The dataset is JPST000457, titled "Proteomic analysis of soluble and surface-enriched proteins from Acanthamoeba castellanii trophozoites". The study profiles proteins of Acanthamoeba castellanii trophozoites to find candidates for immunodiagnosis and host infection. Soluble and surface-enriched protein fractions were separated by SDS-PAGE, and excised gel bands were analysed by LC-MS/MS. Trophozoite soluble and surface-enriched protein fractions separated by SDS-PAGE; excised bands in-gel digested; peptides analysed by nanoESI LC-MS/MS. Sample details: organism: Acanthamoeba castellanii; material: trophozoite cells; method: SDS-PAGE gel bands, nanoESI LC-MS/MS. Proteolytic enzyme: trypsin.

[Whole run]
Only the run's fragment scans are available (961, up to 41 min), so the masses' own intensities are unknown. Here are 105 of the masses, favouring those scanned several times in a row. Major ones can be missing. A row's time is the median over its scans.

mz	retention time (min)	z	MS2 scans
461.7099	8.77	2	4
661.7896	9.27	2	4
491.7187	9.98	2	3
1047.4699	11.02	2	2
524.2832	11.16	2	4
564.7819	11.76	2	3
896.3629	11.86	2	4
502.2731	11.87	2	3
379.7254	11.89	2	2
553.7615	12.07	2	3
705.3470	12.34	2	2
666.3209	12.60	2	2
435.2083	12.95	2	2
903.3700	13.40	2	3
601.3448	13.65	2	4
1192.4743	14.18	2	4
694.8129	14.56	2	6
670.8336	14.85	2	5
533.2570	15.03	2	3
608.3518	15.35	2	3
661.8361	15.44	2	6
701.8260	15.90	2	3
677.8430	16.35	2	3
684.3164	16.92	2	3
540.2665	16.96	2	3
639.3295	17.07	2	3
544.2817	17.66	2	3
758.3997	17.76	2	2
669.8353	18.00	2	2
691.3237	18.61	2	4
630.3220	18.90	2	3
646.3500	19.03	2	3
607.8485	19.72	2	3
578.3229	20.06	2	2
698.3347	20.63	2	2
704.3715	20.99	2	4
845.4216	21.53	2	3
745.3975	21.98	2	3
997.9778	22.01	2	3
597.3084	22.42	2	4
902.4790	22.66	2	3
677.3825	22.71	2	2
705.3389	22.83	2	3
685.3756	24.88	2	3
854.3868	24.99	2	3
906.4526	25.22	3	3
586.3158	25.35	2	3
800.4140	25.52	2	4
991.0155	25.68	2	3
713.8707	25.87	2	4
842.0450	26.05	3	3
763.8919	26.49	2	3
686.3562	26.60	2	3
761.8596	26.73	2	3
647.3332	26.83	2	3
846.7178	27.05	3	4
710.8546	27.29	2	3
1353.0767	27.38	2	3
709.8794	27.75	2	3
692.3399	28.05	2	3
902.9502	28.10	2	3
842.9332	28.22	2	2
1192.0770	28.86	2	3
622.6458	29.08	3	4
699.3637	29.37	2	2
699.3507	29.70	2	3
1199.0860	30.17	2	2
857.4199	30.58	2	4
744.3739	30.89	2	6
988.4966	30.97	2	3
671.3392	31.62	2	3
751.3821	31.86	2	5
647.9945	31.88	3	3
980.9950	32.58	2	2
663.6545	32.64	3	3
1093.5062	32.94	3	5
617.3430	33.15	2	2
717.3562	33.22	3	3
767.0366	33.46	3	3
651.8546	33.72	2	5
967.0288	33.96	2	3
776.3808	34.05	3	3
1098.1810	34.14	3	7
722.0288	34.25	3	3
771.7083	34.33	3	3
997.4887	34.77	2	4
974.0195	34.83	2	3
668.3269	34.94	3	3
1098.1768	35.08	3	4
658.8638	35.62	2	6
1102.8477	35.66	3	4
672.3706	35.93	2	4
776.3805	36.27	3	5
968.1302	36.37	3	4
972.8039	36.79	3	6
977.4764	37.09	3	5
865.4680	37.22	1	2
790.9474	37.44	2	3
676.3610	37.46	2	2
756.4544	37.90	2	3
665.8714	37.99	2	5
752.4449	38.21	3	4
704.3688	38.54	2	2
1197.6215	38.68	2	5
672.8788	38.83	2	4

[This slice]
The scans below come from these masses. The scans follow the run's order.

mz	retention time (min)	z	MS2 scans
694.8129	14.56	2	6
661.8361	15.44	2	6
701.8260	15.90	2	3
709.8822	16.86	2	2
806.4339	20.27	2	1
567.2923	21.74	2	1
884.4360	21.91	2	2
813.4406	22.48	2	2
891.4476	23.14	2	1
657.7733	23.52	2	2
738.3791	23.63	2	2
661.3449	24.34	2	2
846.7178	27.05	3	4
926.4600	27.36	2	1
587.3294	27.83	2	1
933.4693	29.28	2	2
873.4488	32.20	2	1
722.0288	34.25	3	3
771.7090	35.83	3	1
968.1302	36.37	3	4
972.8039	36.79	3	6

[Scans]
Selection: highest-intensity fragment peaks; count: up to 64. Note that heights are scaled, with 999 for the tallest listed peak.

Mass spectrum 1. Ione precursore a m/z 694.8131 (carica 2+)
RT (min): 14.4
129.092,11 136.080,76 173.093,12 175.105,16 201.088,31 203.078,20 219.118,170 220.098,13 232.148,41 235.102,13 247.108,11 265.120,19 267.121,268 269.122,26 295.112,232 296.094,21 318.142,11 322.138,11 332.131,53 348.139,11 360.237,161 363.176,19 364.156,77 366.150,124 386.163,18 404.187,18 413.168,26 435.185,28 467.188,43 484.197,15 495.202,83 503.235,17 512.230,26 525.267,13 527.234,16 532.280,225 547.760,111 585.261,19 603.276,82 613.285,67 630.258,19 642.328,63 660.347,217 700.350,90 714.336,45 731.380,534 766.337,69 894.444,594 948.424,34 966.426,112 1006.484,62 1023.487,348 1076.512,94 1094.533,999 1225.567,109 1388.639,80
Ions assigned: y3 +GRK 360.24; y5 +GD 532.28; y6 +Q 660.35; y7 +A 731.38; y8 +Y 894.44; y9 +E 1023.49; y10 +A 1094.53; y10++ 547.76; y11 +M 1225.57; y11++ 613.29; b2 +YM 295.11; b3 +A 366.15; y6-H2O 642.33; y9-H2O++ 503.24; y10-H2O 1076.51; b3-H2O 348.14; a2 267.12; internal AE-CO 173.09; internal AE 201.09; internal MAE 332.13
Candidate sequences:
- YMAEYAQGDGRK - 99%

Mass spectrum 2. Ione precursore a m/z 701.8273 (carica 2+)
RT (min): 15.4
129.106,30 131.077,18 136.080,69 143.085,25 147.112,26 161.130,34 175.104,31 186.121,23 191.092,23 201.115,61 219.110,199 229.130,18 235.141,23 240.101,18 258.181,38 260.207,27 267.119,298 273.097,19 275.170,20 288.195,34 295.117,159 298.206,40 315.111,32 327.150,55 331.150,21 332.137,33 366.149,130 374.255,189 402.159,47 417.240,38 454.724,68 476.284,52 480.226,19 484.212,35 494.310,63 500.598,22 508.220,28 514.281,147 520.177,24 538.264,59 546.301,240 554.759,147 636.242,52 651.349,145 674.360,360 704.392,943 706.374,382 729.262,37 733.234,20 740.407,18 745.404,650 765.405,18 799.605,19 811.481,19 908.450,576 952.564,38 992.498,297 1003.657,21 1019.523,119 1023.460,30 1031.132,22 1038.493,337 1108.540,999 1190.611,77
Against scan 1, the neutral mass is about 14.03 Da heavier. Shared peaks include scan 1's b3. Shifted by that mass: scan 1's y5 to 546.30, y6 to 674.36, y7 to 745.40, y10 to 1108.54.
Ions assigned: y1 +K 147.11; y3 +GR[+14.0157] 374.26; y5 +GD 546.30; y6 +Q 674.36; y7 +A 745.40; y8 +Y 908.45; y8++ 454.72; y10 +AE 1108.54; b3 +YMA 366.15; a2 267.12
Candidate sequences:
- YMAEYAQGDGR[+14.0157]K - 85%

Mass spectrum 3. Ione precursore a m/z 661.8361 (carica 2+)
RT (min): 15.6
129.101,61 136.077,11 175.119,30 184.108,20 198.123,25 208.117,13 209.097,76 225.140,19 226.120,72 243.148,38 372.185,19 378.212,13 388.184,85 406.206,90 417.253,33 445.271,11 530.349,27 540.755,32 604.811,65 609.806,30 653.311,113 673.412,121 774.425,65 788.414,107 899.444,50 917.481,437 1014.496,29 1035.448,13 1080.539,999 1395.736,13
Ions assigned: y1 +R 175.12; y3 +NK 417.25; y4 +I 530.35; y5 +E[+14.0157] 673.41; y6 +D 788.41; y7 +E 917.48; y8 +Y 1080.54; y9++ +K 604.81; b2 +NK 243.15; b3 +Y 406.21; y7-H2O 899.44; b2-NH3 226.12; a3 378.21; imm. Y 136.08
Candidate sequences:
- NKYEDE[+14.0157]INKR - 65%
- NKYE[+14.0157]DEINKR - 20%
Positional isomers that this scan does not fully resolve.

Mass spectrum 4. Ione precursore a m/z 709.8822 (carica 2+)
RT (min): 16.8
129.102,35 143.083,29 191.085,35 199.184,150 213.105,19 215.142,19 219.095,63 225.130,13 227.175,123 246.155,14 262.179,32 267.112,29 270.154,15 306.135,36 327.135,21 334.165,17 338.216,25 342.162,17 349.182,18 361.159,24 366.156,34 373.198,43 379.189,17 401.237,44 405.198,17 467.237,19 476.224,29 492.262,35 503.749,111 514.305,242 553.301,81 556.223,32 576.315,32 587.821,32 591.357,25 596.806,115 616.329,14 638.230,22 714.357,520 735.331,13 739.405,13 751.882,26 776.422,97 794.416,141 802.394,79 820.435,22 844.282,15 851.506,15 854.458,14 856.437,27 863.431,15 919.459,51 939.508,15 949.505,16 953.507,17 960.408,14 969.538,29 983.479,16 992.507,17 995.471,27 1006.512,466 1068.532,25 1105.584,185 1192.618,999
Ions assigned: no assignments
Candidate sequences: no confident match

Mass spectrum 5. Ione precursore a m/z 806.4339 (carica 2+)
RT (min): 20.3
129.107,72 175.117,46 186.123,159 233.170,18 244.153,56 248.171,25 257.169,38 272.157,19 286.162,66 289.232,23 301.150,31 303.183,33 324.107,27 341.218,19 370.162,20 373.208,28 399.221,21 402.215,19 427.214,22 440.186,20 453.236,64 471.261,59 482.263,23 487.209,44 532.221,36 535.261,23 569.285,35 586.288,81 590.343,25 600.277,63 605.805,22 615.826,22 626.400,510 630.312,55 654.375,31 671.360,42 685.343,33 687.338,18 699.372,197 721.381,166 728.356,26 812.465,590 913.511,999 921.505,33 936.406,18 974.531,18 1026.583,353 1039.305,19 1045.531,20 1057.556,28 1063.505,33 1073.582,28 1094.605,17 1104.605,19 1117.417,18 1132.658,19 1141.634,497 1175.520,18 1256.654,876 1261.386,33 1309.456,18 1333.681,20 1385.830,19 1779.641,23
Ions assigned: y1 +R 175.12; y2 +Q 303.18; y5 +PLI 626.40; y7 +GE 812.47; y8 +T 913.51; y9 +I 1026.58; y10 +D 1141.63; y11 +D 1256.65; y13++ +GK 721.38; b5 471.26; b6 +D 586.29; b7 +I 699.37; internal GK 186.12; internal GKD 301.15
Candidate sequences:
- VAGKDDITGEPLIQR - 99%

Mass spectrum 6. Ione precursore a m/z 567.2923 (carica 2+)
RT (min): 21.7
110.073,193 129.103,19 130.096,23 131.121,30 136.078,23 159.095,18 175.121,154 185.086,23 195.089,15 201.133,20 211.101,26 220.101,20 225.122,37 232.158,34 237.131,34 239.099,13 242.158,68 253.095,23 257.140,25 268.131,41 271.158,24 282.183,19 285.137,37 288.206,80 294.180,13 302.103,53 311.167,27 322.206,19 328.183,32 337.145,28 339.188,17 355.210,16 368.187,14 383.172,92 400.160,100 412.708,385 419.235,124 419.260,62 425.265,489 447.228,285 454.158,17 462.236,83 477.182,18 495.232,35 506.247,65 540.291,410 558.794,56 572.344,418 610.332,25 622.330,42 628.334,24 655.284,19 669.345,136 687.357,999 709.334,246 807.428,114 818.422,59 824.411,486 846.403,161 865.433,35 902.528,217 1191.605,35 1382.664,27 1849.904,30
Ions assigned: y1 +R 175.12; y2 +I 288.21; y3 +H 425.27; y4 +D 540.29; y5 +F 687.36; y6 +H 824.41; y6++ 412.71; b4 447.23; b6 +FD 709.33; b7 +H 846.40; y5-H2O 669.35; a3 282.18; internal DH 253.10; internal HF-CO 257.14; internal HF 285.14; internal HFD 400.16; imm. H 110.07
Candidate sequences:
- [-17.0265]-QVVHFDHIR - 99%

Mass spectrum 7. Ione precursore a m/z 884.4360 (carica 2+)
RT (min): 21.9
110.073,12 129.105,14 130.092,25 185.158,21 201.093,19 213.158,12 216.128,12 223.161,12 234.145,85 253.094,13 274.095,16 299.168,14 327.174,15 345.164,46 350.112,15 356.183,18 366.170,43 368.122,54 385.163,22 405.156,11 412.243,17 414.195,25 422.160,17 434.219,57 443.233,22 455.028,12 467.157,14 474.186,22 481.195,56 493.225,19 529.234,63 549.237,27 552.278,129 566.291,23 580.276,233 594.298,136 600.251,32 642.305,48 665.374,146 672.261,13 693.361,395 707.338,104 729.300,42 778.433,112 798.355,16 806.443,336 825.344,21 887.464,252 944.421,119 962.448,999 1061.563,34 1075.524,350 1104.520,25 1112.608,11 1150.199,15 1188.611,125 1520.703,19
Ions assigned: y2 +SK 234.15; y4 +AE 434.22; y10 962.45; y11 +L 1075.52; y12 +L 1188.61; b2 +VI 213.16; b5 +DDH 580.28; b6 +L 693.36; b7 +L 806.44; b10 +PSA 1061.56; y10-H2O 944.42; a5 552.28; internal DH 253.09; internal DDH 368.12; internal PSAAS 414.20; imm. H 110.07
Candidate sequences:
- VIDDHLLPSAASDAESK - 90%

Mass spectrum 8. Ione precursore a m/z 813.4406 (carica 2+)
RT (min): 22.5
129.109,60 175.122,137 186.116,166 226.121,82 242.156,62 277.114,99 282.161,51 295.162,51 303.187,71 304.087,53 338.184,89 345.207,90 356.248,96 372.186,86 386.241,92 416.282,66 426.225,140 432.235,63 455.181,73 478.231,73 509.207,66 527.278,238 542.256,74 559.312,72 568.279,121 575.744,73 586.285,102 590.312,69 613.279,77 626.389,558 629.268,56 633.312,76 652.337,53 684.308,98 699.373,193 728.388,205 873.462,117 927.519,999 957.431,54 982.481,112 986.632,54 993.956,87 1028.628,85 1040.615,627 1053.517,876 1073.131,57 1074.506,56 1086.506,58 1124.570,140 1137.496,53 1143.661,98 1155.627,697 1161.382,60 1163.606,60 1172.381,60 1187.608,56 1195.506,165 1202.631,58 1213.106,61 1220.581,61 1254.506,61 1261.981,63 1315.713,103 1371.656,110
Ions assigned: y1 +R 175.12; y5 626.39; y8 +TGE[+14.0157] 927.52; y9 +I 1040.62; y10 +D 1155.63; y13++ +GKD 728.39; b6 586.29; b7 +I 699.37; b6-H2O 568.28; b10-H2O 982.48; internal AGKD 372.19
Candidate sequences:
- VAGKDDITGE[+14.0157]PLIQR - 40%

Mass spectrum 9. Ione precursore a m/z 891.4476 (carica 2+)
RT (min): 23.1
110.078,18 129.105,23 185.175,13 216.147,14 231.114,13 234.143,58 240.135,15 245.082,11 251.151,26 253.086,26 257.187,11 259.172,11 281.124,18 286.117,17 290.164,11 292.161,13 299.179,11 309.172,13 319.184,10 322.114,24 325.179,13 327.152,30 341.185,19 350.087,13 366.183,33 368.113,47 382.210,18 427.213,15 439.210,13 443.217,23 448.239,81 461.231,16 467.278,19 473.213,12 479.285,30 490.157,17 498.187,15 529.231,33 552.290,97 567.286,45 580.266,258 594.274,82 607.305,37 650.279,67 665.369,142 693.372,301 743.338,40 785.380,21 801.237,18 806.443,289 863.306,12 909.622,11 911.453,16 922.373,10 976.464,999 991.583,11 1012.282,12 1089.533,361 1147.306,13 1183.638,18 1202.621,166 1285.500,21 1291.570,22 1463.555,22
Ions assigned: y2 +SK 234.14; y4 +AE[+14.0157] 448.24; y10 976.46; y11 +L 1089.53; y12 +L 1202.62; y15++ +DDH 785.38; b4 443.22; b5 +H 580.27; b7 +LL 806.44; internal HL 251.15
Candidate sequences:
- VIDDHLLPSAASDAE[+14.0157]SK - 40%

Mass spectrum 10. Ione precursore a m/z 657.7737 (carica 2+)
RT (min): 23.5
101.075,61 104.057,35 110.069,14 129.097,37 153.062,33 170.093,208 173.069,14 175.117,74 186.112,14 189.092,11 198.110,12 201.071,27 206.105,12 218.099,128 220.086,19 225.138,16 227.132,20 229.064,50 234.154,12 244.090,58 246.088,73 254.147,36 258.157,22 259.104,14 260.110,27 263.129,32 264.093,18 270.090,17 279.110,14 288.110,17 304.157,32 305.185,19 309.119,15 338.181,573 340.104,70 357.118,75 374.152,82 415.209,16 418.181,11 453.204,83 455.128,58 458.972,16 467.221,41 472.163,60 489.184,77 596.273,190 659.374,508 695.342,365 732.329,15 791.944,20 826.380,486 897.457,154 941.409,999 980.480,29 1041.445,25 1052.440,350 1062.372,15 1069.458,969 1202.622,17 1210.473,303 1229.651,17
Ions assigned: y1 +R 175.12; y2 +Y 338.18; y3 +D 453.20; y4 +E[+14.0157] 596.27; y5 +V 695.34; y6 +M 826.38; y7 +D 941.41; y8 +Q 1069.46; b2 +NM 246.09; b3 +Q 374.15; b4 +D 489.18; y8-NH3 1052.44; b2-NH3 229.06; b3-NH3 357.12; a2 218.10; internal MQ 260.11
Candidate sequences:
- NMQDMVE[+14.0157]DYR - 55%
- NMQDMVED[+14.0157]YR - 35%
Positional isomers that this scan does not fully resolve.

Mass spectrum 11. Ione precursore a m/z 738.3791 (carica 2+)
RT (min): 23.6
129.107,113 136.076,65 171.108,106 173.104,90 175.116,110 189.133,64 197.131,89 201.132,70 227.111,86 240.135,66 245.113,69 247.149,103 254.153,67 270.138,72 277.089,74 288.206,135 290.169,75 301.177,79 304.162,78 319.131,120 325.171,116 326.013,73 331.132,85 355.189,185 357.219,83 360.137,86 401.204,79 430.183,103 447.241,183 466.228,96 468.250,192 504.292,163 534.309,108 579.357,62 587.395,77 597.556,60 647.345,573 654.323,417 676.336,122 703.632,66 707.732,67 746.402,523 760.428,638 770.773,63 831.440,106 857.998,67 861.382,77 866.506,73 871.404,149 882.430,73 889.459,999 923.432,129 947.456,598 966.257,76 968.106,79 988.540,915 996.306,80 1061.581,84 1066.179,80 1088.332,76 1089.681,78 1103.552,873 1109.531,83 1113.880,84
Ions assigned: y1 +R 175.12; y2 +E 304.16; y5 +TVE[+14.0157] 647.35; y6 +L 760.43; y7 +E 889.46; y8 +V 988.54; y9 +D 1103.55; b3-H2O 254.15
Candidate sequences:
- VATTDVELTVE[+14.0157]ER - 75%
- VATTDVELTVEE[+14.0157]R - 5%
Positional isomers that this scan does not fully resolve.

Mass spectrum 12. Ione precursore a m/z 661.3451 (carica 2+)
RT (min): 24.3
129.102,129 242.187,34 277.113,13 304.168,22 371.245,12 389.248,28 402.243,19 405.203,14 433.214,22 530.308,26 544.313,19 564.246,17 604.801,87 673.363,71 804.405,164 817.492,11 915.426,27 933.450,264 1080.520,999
Ions assigned: y3 +NLR 402.24; y4 +Q 530.31; y5 +E[+14.0157] 673.36; y6 +M 804.41; y7 +E 933.45; y8 +F 1080.52; y9++ +K 604.80; b2 +IK 242.19; b3 +F 389.25; y7-H2O 915.43; b3-H2O 371.25
Candidate sequences:
- IKFEME[+14.0157]QNLR - 90%

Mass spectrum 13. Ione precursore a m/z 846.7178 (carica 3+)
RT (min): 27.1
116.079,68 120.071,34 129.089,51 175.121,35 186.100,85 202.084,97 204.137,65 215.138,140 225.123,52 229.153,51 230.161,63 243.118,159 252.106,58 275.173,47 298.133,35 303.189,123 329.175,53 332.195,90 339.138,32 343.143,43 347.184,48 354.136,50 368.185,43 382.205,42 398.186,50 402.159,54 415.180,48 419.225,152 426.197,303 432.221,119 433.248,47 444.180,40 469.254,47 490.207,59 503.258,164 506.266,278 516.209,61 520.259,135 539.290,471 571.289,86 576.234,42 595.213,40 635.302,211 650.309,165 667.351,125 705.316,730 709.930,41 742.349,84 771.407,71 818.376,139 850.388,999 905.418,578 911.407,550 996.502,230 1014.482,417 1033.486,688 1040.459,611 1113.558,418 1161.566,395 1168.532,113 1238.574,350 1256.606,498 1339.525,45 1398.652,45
Ions assigned: no assignments
Candidate sequences: unassigned

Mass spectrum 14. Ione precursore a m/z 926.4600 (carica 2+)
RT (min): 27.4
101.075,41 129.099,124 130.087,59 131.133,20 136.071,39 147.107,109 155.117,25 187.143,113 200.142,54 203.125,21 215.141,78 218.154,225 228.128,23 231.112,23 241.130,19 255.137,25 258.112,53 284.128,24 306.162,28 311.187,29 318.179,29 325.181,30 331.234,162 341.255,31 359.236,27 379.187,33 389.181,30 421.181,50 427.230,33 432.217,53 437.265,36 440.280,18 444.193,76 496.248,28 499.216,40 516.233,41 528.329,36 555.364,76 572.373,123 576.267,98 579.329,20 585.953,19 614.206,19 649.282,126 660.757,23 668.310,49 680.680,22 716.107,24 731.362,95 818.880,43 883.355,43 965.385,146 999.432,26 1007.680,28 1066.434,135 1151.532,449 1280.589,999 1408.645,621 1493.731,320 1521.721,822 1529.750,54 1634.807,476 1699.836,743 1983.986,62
Ions assigned: y2 +AK 218.15; y3 +I 331.23; b2 +TL 215.14; b6 731.36; b9 +QEY 1151.53; b9++ 576.27; b10 +E 1280.59; b11 +Q 1408.65; b12 +L 1521.72; b13 +I 1634.81; y1-NH3 130.09; y2-H2O 200.14; y5-NH3 555.36; a2 187.14; a12 1493.73
Candidate sequences:
- TLNDMRQEYEQLIAK - 90%

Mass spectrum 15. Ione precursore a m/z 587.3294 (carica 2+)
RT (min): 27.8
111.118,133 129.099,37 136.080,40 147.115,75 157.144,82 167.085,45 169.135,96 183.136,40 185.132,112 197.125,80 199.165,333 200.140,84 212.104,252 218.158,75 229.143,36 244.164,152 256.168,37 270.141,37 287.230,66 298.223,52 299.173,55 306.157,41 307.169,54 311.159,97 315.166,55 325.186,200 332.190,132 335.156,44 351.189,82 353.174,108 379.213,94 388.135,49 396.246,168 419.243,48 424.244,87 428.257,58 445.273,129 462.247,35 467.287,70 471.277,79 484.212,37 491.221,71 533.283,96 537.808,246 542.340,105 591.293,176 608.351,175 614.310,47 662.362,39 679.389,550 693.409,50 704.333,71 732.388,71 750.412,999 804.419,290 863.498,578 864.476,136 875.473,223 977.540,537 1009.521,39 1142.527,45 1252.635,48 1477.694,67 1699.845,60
Ions assigned: y1 +K 147.12; y3 +NA 332.19; y4 +L 445.27; y5 +Y 608.35; y6 +A 679.39; y7 +A 750.41; y8 +L 863.50; y9 +N 977.54; y10++ +P 537.81; b2 +VP 197.13; y2-H2O 200.14; y3-NH3 315.17; y4-NH3 428.26; y6-NH3 662.36; a2 169.14; internal PN 212.10; internal NLA 299.17; internal PNL 325.19
Candidate sequences:
- VPNLAAYLNAK - 99%

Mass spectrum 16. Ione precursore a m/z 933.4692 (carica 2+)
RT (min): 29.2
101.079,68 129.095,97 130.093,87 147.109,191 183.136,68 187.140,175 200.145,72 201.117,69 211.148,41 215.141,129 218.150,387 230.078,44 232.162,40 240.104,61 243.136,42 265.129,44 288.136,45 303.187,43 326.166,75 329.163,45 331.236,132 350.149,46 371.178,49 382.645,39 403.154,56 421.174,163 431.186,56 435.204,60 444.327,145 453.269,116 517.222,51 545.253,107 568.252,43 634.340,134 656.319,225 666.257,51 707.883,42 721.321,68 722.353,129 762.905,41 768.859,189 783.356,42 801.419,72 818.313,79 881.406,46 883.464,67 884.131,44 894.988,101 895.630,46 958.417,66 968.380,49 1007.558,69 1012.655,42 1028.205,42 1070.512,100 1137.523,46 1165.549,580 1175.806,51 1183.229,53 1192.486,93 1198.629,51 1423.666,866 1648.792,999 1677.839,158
Ions assigned: y2 +AK 218.15; y3 +I 331.24; y4 +L 444.33; y8 1007.56; b2 +TL 215.14; b9 1165.55; b13 1648.79; internal YEQ 421.17; internal NDMR 517.22
Candidate sequences:
- TLNDMRQE[+14.0157]YEQLIAK - 15%
- TLNDMR[+14.0157]QEYEQLIAK - 5%
- TLNDMRQEYE[+14.0157]QLIAK - 5%
Positional isomers that this scan does not fully resolve.

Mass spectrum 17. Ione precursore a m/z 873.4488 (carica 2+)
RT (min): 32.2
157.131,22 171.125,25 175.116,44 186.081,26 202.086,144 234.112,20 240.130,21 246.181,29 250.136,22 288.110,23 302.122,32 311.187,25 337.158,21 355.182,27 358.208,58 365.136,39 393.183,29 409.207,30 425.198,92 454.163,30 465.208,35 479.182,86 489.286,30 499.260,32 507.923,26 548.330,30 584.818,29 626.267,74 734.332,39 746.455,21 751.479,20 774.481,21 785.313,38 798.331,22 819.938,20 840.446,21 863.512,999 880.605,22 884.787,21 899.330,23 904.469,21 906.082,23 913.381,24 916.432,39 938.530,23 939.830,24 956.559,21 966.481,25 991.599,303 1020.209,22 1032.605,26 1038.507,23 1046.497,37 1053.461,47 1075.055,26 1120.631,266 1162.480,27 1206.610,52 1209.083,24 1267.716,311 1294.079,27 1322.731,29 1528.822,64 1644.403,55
Ions assigned: y1 +R 175.12; y7 863.51; y8 +K 991.60; y9 +E 1120.63; y10 +F 1267.72; b2 +SN 202.09; b4 +YN 479.18; b5 +F 626.27; y4-NH3 489.29; internal PFL 358.21
Candidate sequences:
- SNYNFEKPFLFLAR - 90%

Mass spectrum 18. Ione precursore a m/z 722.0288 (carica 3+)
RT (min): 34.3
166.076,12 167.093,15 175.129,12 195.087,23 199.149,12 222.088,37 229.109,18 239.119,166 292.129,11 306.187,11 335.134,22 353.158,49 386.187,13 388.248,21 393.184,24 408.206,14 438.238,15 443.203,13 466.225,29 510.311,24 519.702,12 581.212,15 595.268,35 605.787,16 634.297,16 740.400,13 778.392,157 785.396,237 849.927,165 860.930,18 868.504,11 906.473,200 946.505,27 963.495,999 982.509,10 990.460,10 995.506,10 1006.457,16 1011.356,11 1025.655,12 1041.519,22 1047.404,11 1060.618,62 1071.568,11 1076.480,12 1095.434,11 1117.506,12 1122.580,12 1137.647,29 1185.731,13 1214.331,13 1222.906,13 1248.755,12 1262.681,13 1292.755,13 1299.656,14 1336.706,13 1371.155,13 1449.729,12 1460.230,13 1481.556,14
Ions assigned: y12++ 778.39; y13++ +E[+14.0157] 849.93; y14++ +L 906.47; y15++ +N 963.50; b3 +THN 353.16; b16++ 995.51
Candidate sequences:
- THNLE[+14.0157]PYFESFINNLRR - 15%
- THNLEPYFE[+14.0157]SFINNLRR - 10%
- THNLEPYFESFINNLR[+14.0157]R - 10%
Positional isomers that this scan does not fully resolve.

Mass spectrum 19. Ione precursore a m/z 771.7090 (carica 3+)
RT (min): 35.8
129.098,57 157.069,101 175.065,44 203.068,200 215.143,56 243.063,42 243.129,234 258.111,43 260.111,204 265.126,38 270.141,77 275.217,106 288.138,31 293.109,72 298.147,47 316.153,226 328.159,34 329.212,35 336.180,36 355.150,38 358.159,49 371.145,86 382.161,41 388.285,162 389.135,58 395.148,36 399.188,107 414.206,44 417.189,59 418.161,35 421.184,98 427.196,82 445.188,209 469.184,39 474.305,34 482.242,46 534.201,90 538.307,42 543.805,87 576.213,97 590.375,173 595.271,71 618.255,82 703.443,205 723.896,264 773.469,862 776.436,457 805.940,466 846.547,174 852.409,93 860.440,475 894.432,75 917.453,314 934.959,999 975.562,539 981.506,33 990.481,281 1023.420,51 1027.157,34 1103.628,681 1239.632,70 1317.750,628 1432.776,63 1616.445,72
Ions assigned: y3 +LKK 388.29; y5 +MA 590.38; y6 +L 703.44; y8 +E[+14.0157]E 975.56; y9 +Q 1103.63; y11 +TL 1317.75; y12++ +E 723.90; b2 +SD 203.07; b3 +L 316.15; b4 +E 445.19; y9-NH3++ 543.81; y14-H2O++ 860.44; y16-H2O++ 990.48; b3-H2O 298.15
Candidate sequences:
- SDLEMQYETLQE[+14.0157]ELMALKK - 45%
- SDLEMQYETLQEE[+14.0157]LMALKK - 45%
Positional isomers that this scan does not fully resolve.

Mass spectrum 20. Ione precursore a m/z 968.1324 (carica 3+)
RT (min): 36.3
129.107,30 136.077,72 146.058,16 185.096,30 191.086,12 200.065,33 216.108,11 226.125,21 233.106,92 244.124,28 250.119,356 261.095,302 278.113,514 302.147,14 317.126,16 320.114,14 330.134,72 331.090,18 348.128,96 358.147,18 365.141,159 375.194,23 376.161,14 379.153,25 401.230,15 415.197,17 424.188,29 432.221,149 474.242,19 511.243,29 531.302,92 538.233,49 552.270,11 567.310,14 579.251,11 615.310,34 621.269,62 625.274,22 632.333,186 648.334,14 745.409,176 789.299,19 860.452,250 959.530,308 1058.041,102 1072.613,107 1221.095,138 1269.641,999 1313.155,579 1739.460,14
Ions assigned: y3 +NNK 375.19; y4 +G 432.22; y6 +TV 632.33; y7 +L 745.41; y8 +D 860.45; y9 +V 959.53; y10 +I 1072.61; y19++ 1058.04; y21++ +YY 1221.10; y22++ +P 1269.64; y23++ +S 1313.16; b2 +NY 278.11; b3 +S 365.14; y4-NH3 415.20; y6-NH3 615.31; a2 250.12; internal PYY 424.19; imm. Y 136.08
Candidate sequences:
- NYSPYYNTIDDLKDQIVDLTVGNNK - 90%

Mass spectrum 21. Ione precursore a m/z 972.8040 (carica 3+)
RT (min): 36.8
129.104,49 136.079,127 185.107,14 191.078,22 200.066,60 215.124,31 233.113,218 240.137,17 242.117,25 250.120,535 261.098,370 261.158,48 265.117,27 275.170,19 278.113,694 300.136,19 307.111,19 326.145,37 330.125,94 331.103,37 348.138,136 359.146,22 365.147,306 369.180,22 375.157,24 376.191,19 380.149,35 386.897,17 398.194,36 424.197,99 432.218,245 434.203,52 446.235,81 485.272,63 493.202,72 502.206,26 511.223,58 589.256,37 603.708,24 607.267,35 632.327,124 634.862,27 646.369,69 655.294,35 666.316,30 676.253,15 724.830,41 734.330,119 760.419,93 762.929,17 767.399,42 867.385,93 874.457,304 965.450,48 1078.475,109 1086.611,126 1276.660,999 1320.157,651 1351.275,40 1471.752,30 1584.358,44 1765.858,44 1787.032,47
Ions assigned: no assignments
Candidate sequences: unassigned

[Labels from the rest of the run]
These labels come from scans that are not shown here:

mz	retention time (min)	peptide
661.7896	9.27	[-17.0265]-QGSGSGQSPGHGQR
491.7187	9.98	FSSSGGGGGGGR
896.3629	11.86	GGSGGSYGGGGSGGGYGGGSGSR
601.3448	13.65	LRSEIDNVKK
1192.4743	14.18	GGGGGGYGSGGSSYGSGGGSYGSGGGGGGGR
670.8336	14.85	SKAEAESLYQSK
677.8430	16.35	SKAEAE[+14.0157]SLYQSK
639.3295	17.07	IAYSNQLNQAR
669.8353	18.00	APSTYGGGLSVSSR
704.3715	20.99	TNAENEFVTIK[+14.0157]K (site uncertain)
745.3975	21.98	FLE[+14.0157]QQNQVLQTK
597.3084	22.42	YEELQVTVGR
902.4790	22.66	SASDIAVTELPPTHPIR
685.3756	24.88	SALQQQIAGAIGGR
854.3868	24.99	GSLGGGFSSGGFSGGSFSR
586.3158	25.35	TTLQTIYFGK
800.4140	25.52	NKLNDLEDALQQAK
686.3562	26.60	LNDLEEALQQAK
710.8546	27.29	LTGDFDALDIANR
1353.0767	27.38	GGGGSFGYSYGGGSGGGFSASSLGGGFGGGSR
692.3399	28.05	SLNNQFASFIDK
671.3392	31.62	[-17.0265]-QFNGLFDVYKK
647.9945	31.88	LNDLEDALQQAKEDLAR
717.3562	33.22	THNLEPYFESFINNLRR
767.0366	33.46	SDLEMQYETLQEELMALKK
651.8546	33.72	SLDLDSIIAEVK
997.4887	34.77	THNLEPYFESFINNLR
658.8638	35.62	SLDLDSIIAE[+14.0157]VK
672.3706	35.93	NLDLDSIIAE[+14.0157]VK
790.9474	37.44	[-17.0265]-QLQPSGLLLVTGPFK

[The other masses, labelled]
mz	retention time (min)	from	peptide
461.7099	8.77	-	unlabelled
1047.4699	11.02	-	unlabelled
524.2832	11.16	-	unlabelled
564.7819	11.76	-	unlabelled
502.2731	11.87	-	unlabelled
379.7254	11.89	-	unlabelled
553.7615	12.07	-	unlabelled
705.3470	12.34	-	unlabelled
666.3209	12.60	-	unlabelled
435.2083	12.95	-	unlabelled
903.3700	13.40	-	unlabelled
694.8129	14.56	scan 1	YMAEYAQGDGRK
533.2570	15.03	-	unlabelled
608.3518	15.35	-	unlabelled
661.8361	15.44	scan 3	NKYEDE[+14.0157]INKR (site uncertain)
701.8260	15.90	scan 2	YMAEYAQGDGR[+14.0157]K
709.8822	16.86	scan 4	unlabelled
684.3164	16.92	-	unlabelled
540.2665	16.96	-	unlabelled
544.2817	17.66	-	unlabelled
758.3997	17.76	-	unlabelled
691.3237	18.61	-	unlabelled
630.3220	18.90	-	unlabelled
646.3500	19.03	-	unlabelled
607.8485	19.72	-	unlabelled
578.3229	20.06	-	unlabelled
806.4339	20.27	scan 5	VAGKDDITGEPLIQR
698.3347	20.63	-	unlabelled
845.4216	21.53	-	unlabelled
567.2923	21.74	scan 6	[-17.0265]-QVVHFDHIR
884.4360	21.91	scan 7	VIDDHLLPSAASDAESK
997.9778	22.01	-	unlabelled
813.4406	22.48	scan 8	VAGKDDITGE[+14.0157]PLIQR (only a guess)
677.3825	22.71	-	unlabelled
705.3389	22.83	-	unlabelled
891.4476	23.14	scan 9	VIDDHLLPSAASDAE[+14.0157]SK (only a guess)
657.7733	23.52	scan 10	NMQDMVE[+14.0157]DYR (site uncertain)
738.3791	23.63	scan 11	VATTDVELTVE[+14.0157]ER (site uncertain)
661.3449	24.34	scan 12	IKFEME[+14.0157]QNLR
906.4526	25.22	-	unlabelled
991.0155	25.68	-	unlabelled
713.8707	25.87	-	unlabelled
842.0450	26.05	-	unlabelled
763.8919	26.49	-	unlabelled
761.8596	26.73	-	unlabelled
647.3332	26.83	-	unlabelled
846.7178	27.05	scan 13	unlabelled
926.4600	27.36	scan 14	TLNDMRQEYEQLIAK
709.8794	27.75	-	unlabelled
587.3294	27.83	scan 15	VPNLAAYLNAK
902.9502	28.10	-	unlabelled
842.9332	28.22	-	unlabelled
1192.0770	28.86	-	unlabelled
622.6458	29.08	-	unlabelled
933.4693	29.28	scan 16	TLNDMRQE[+14.0157]YEQLIAK (only a guess)
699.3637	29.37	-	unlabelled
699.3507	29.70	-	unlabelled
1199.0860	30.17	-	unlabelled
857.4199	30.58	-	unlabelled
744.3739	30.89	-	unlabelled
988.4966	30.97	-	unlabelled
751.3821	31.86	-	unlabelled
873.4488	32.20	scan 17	SNYNFEKPFLFLAR
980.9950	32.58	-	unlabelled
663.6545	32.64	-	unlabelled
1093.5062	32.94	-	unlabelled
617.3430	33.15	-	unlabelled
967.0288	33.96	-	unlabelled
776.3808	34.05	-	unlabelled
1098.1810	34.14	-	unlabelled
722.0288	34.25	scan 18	THNLE[+14.0157]PYFESFINNLRR (only a guess)
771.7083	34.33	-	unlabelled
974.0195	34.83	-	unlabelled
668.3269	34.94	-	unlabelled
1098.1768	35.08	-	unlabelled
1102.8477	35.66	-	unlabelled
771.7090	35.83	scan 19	SDLEMQYETLQE[+14.0157]ELMALKK (site uncertain)
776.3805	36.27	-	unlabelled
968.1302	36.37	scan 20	NYSPYYNTIDDLKDQIVDLTVGNNK
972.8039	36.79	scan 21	unlabelled
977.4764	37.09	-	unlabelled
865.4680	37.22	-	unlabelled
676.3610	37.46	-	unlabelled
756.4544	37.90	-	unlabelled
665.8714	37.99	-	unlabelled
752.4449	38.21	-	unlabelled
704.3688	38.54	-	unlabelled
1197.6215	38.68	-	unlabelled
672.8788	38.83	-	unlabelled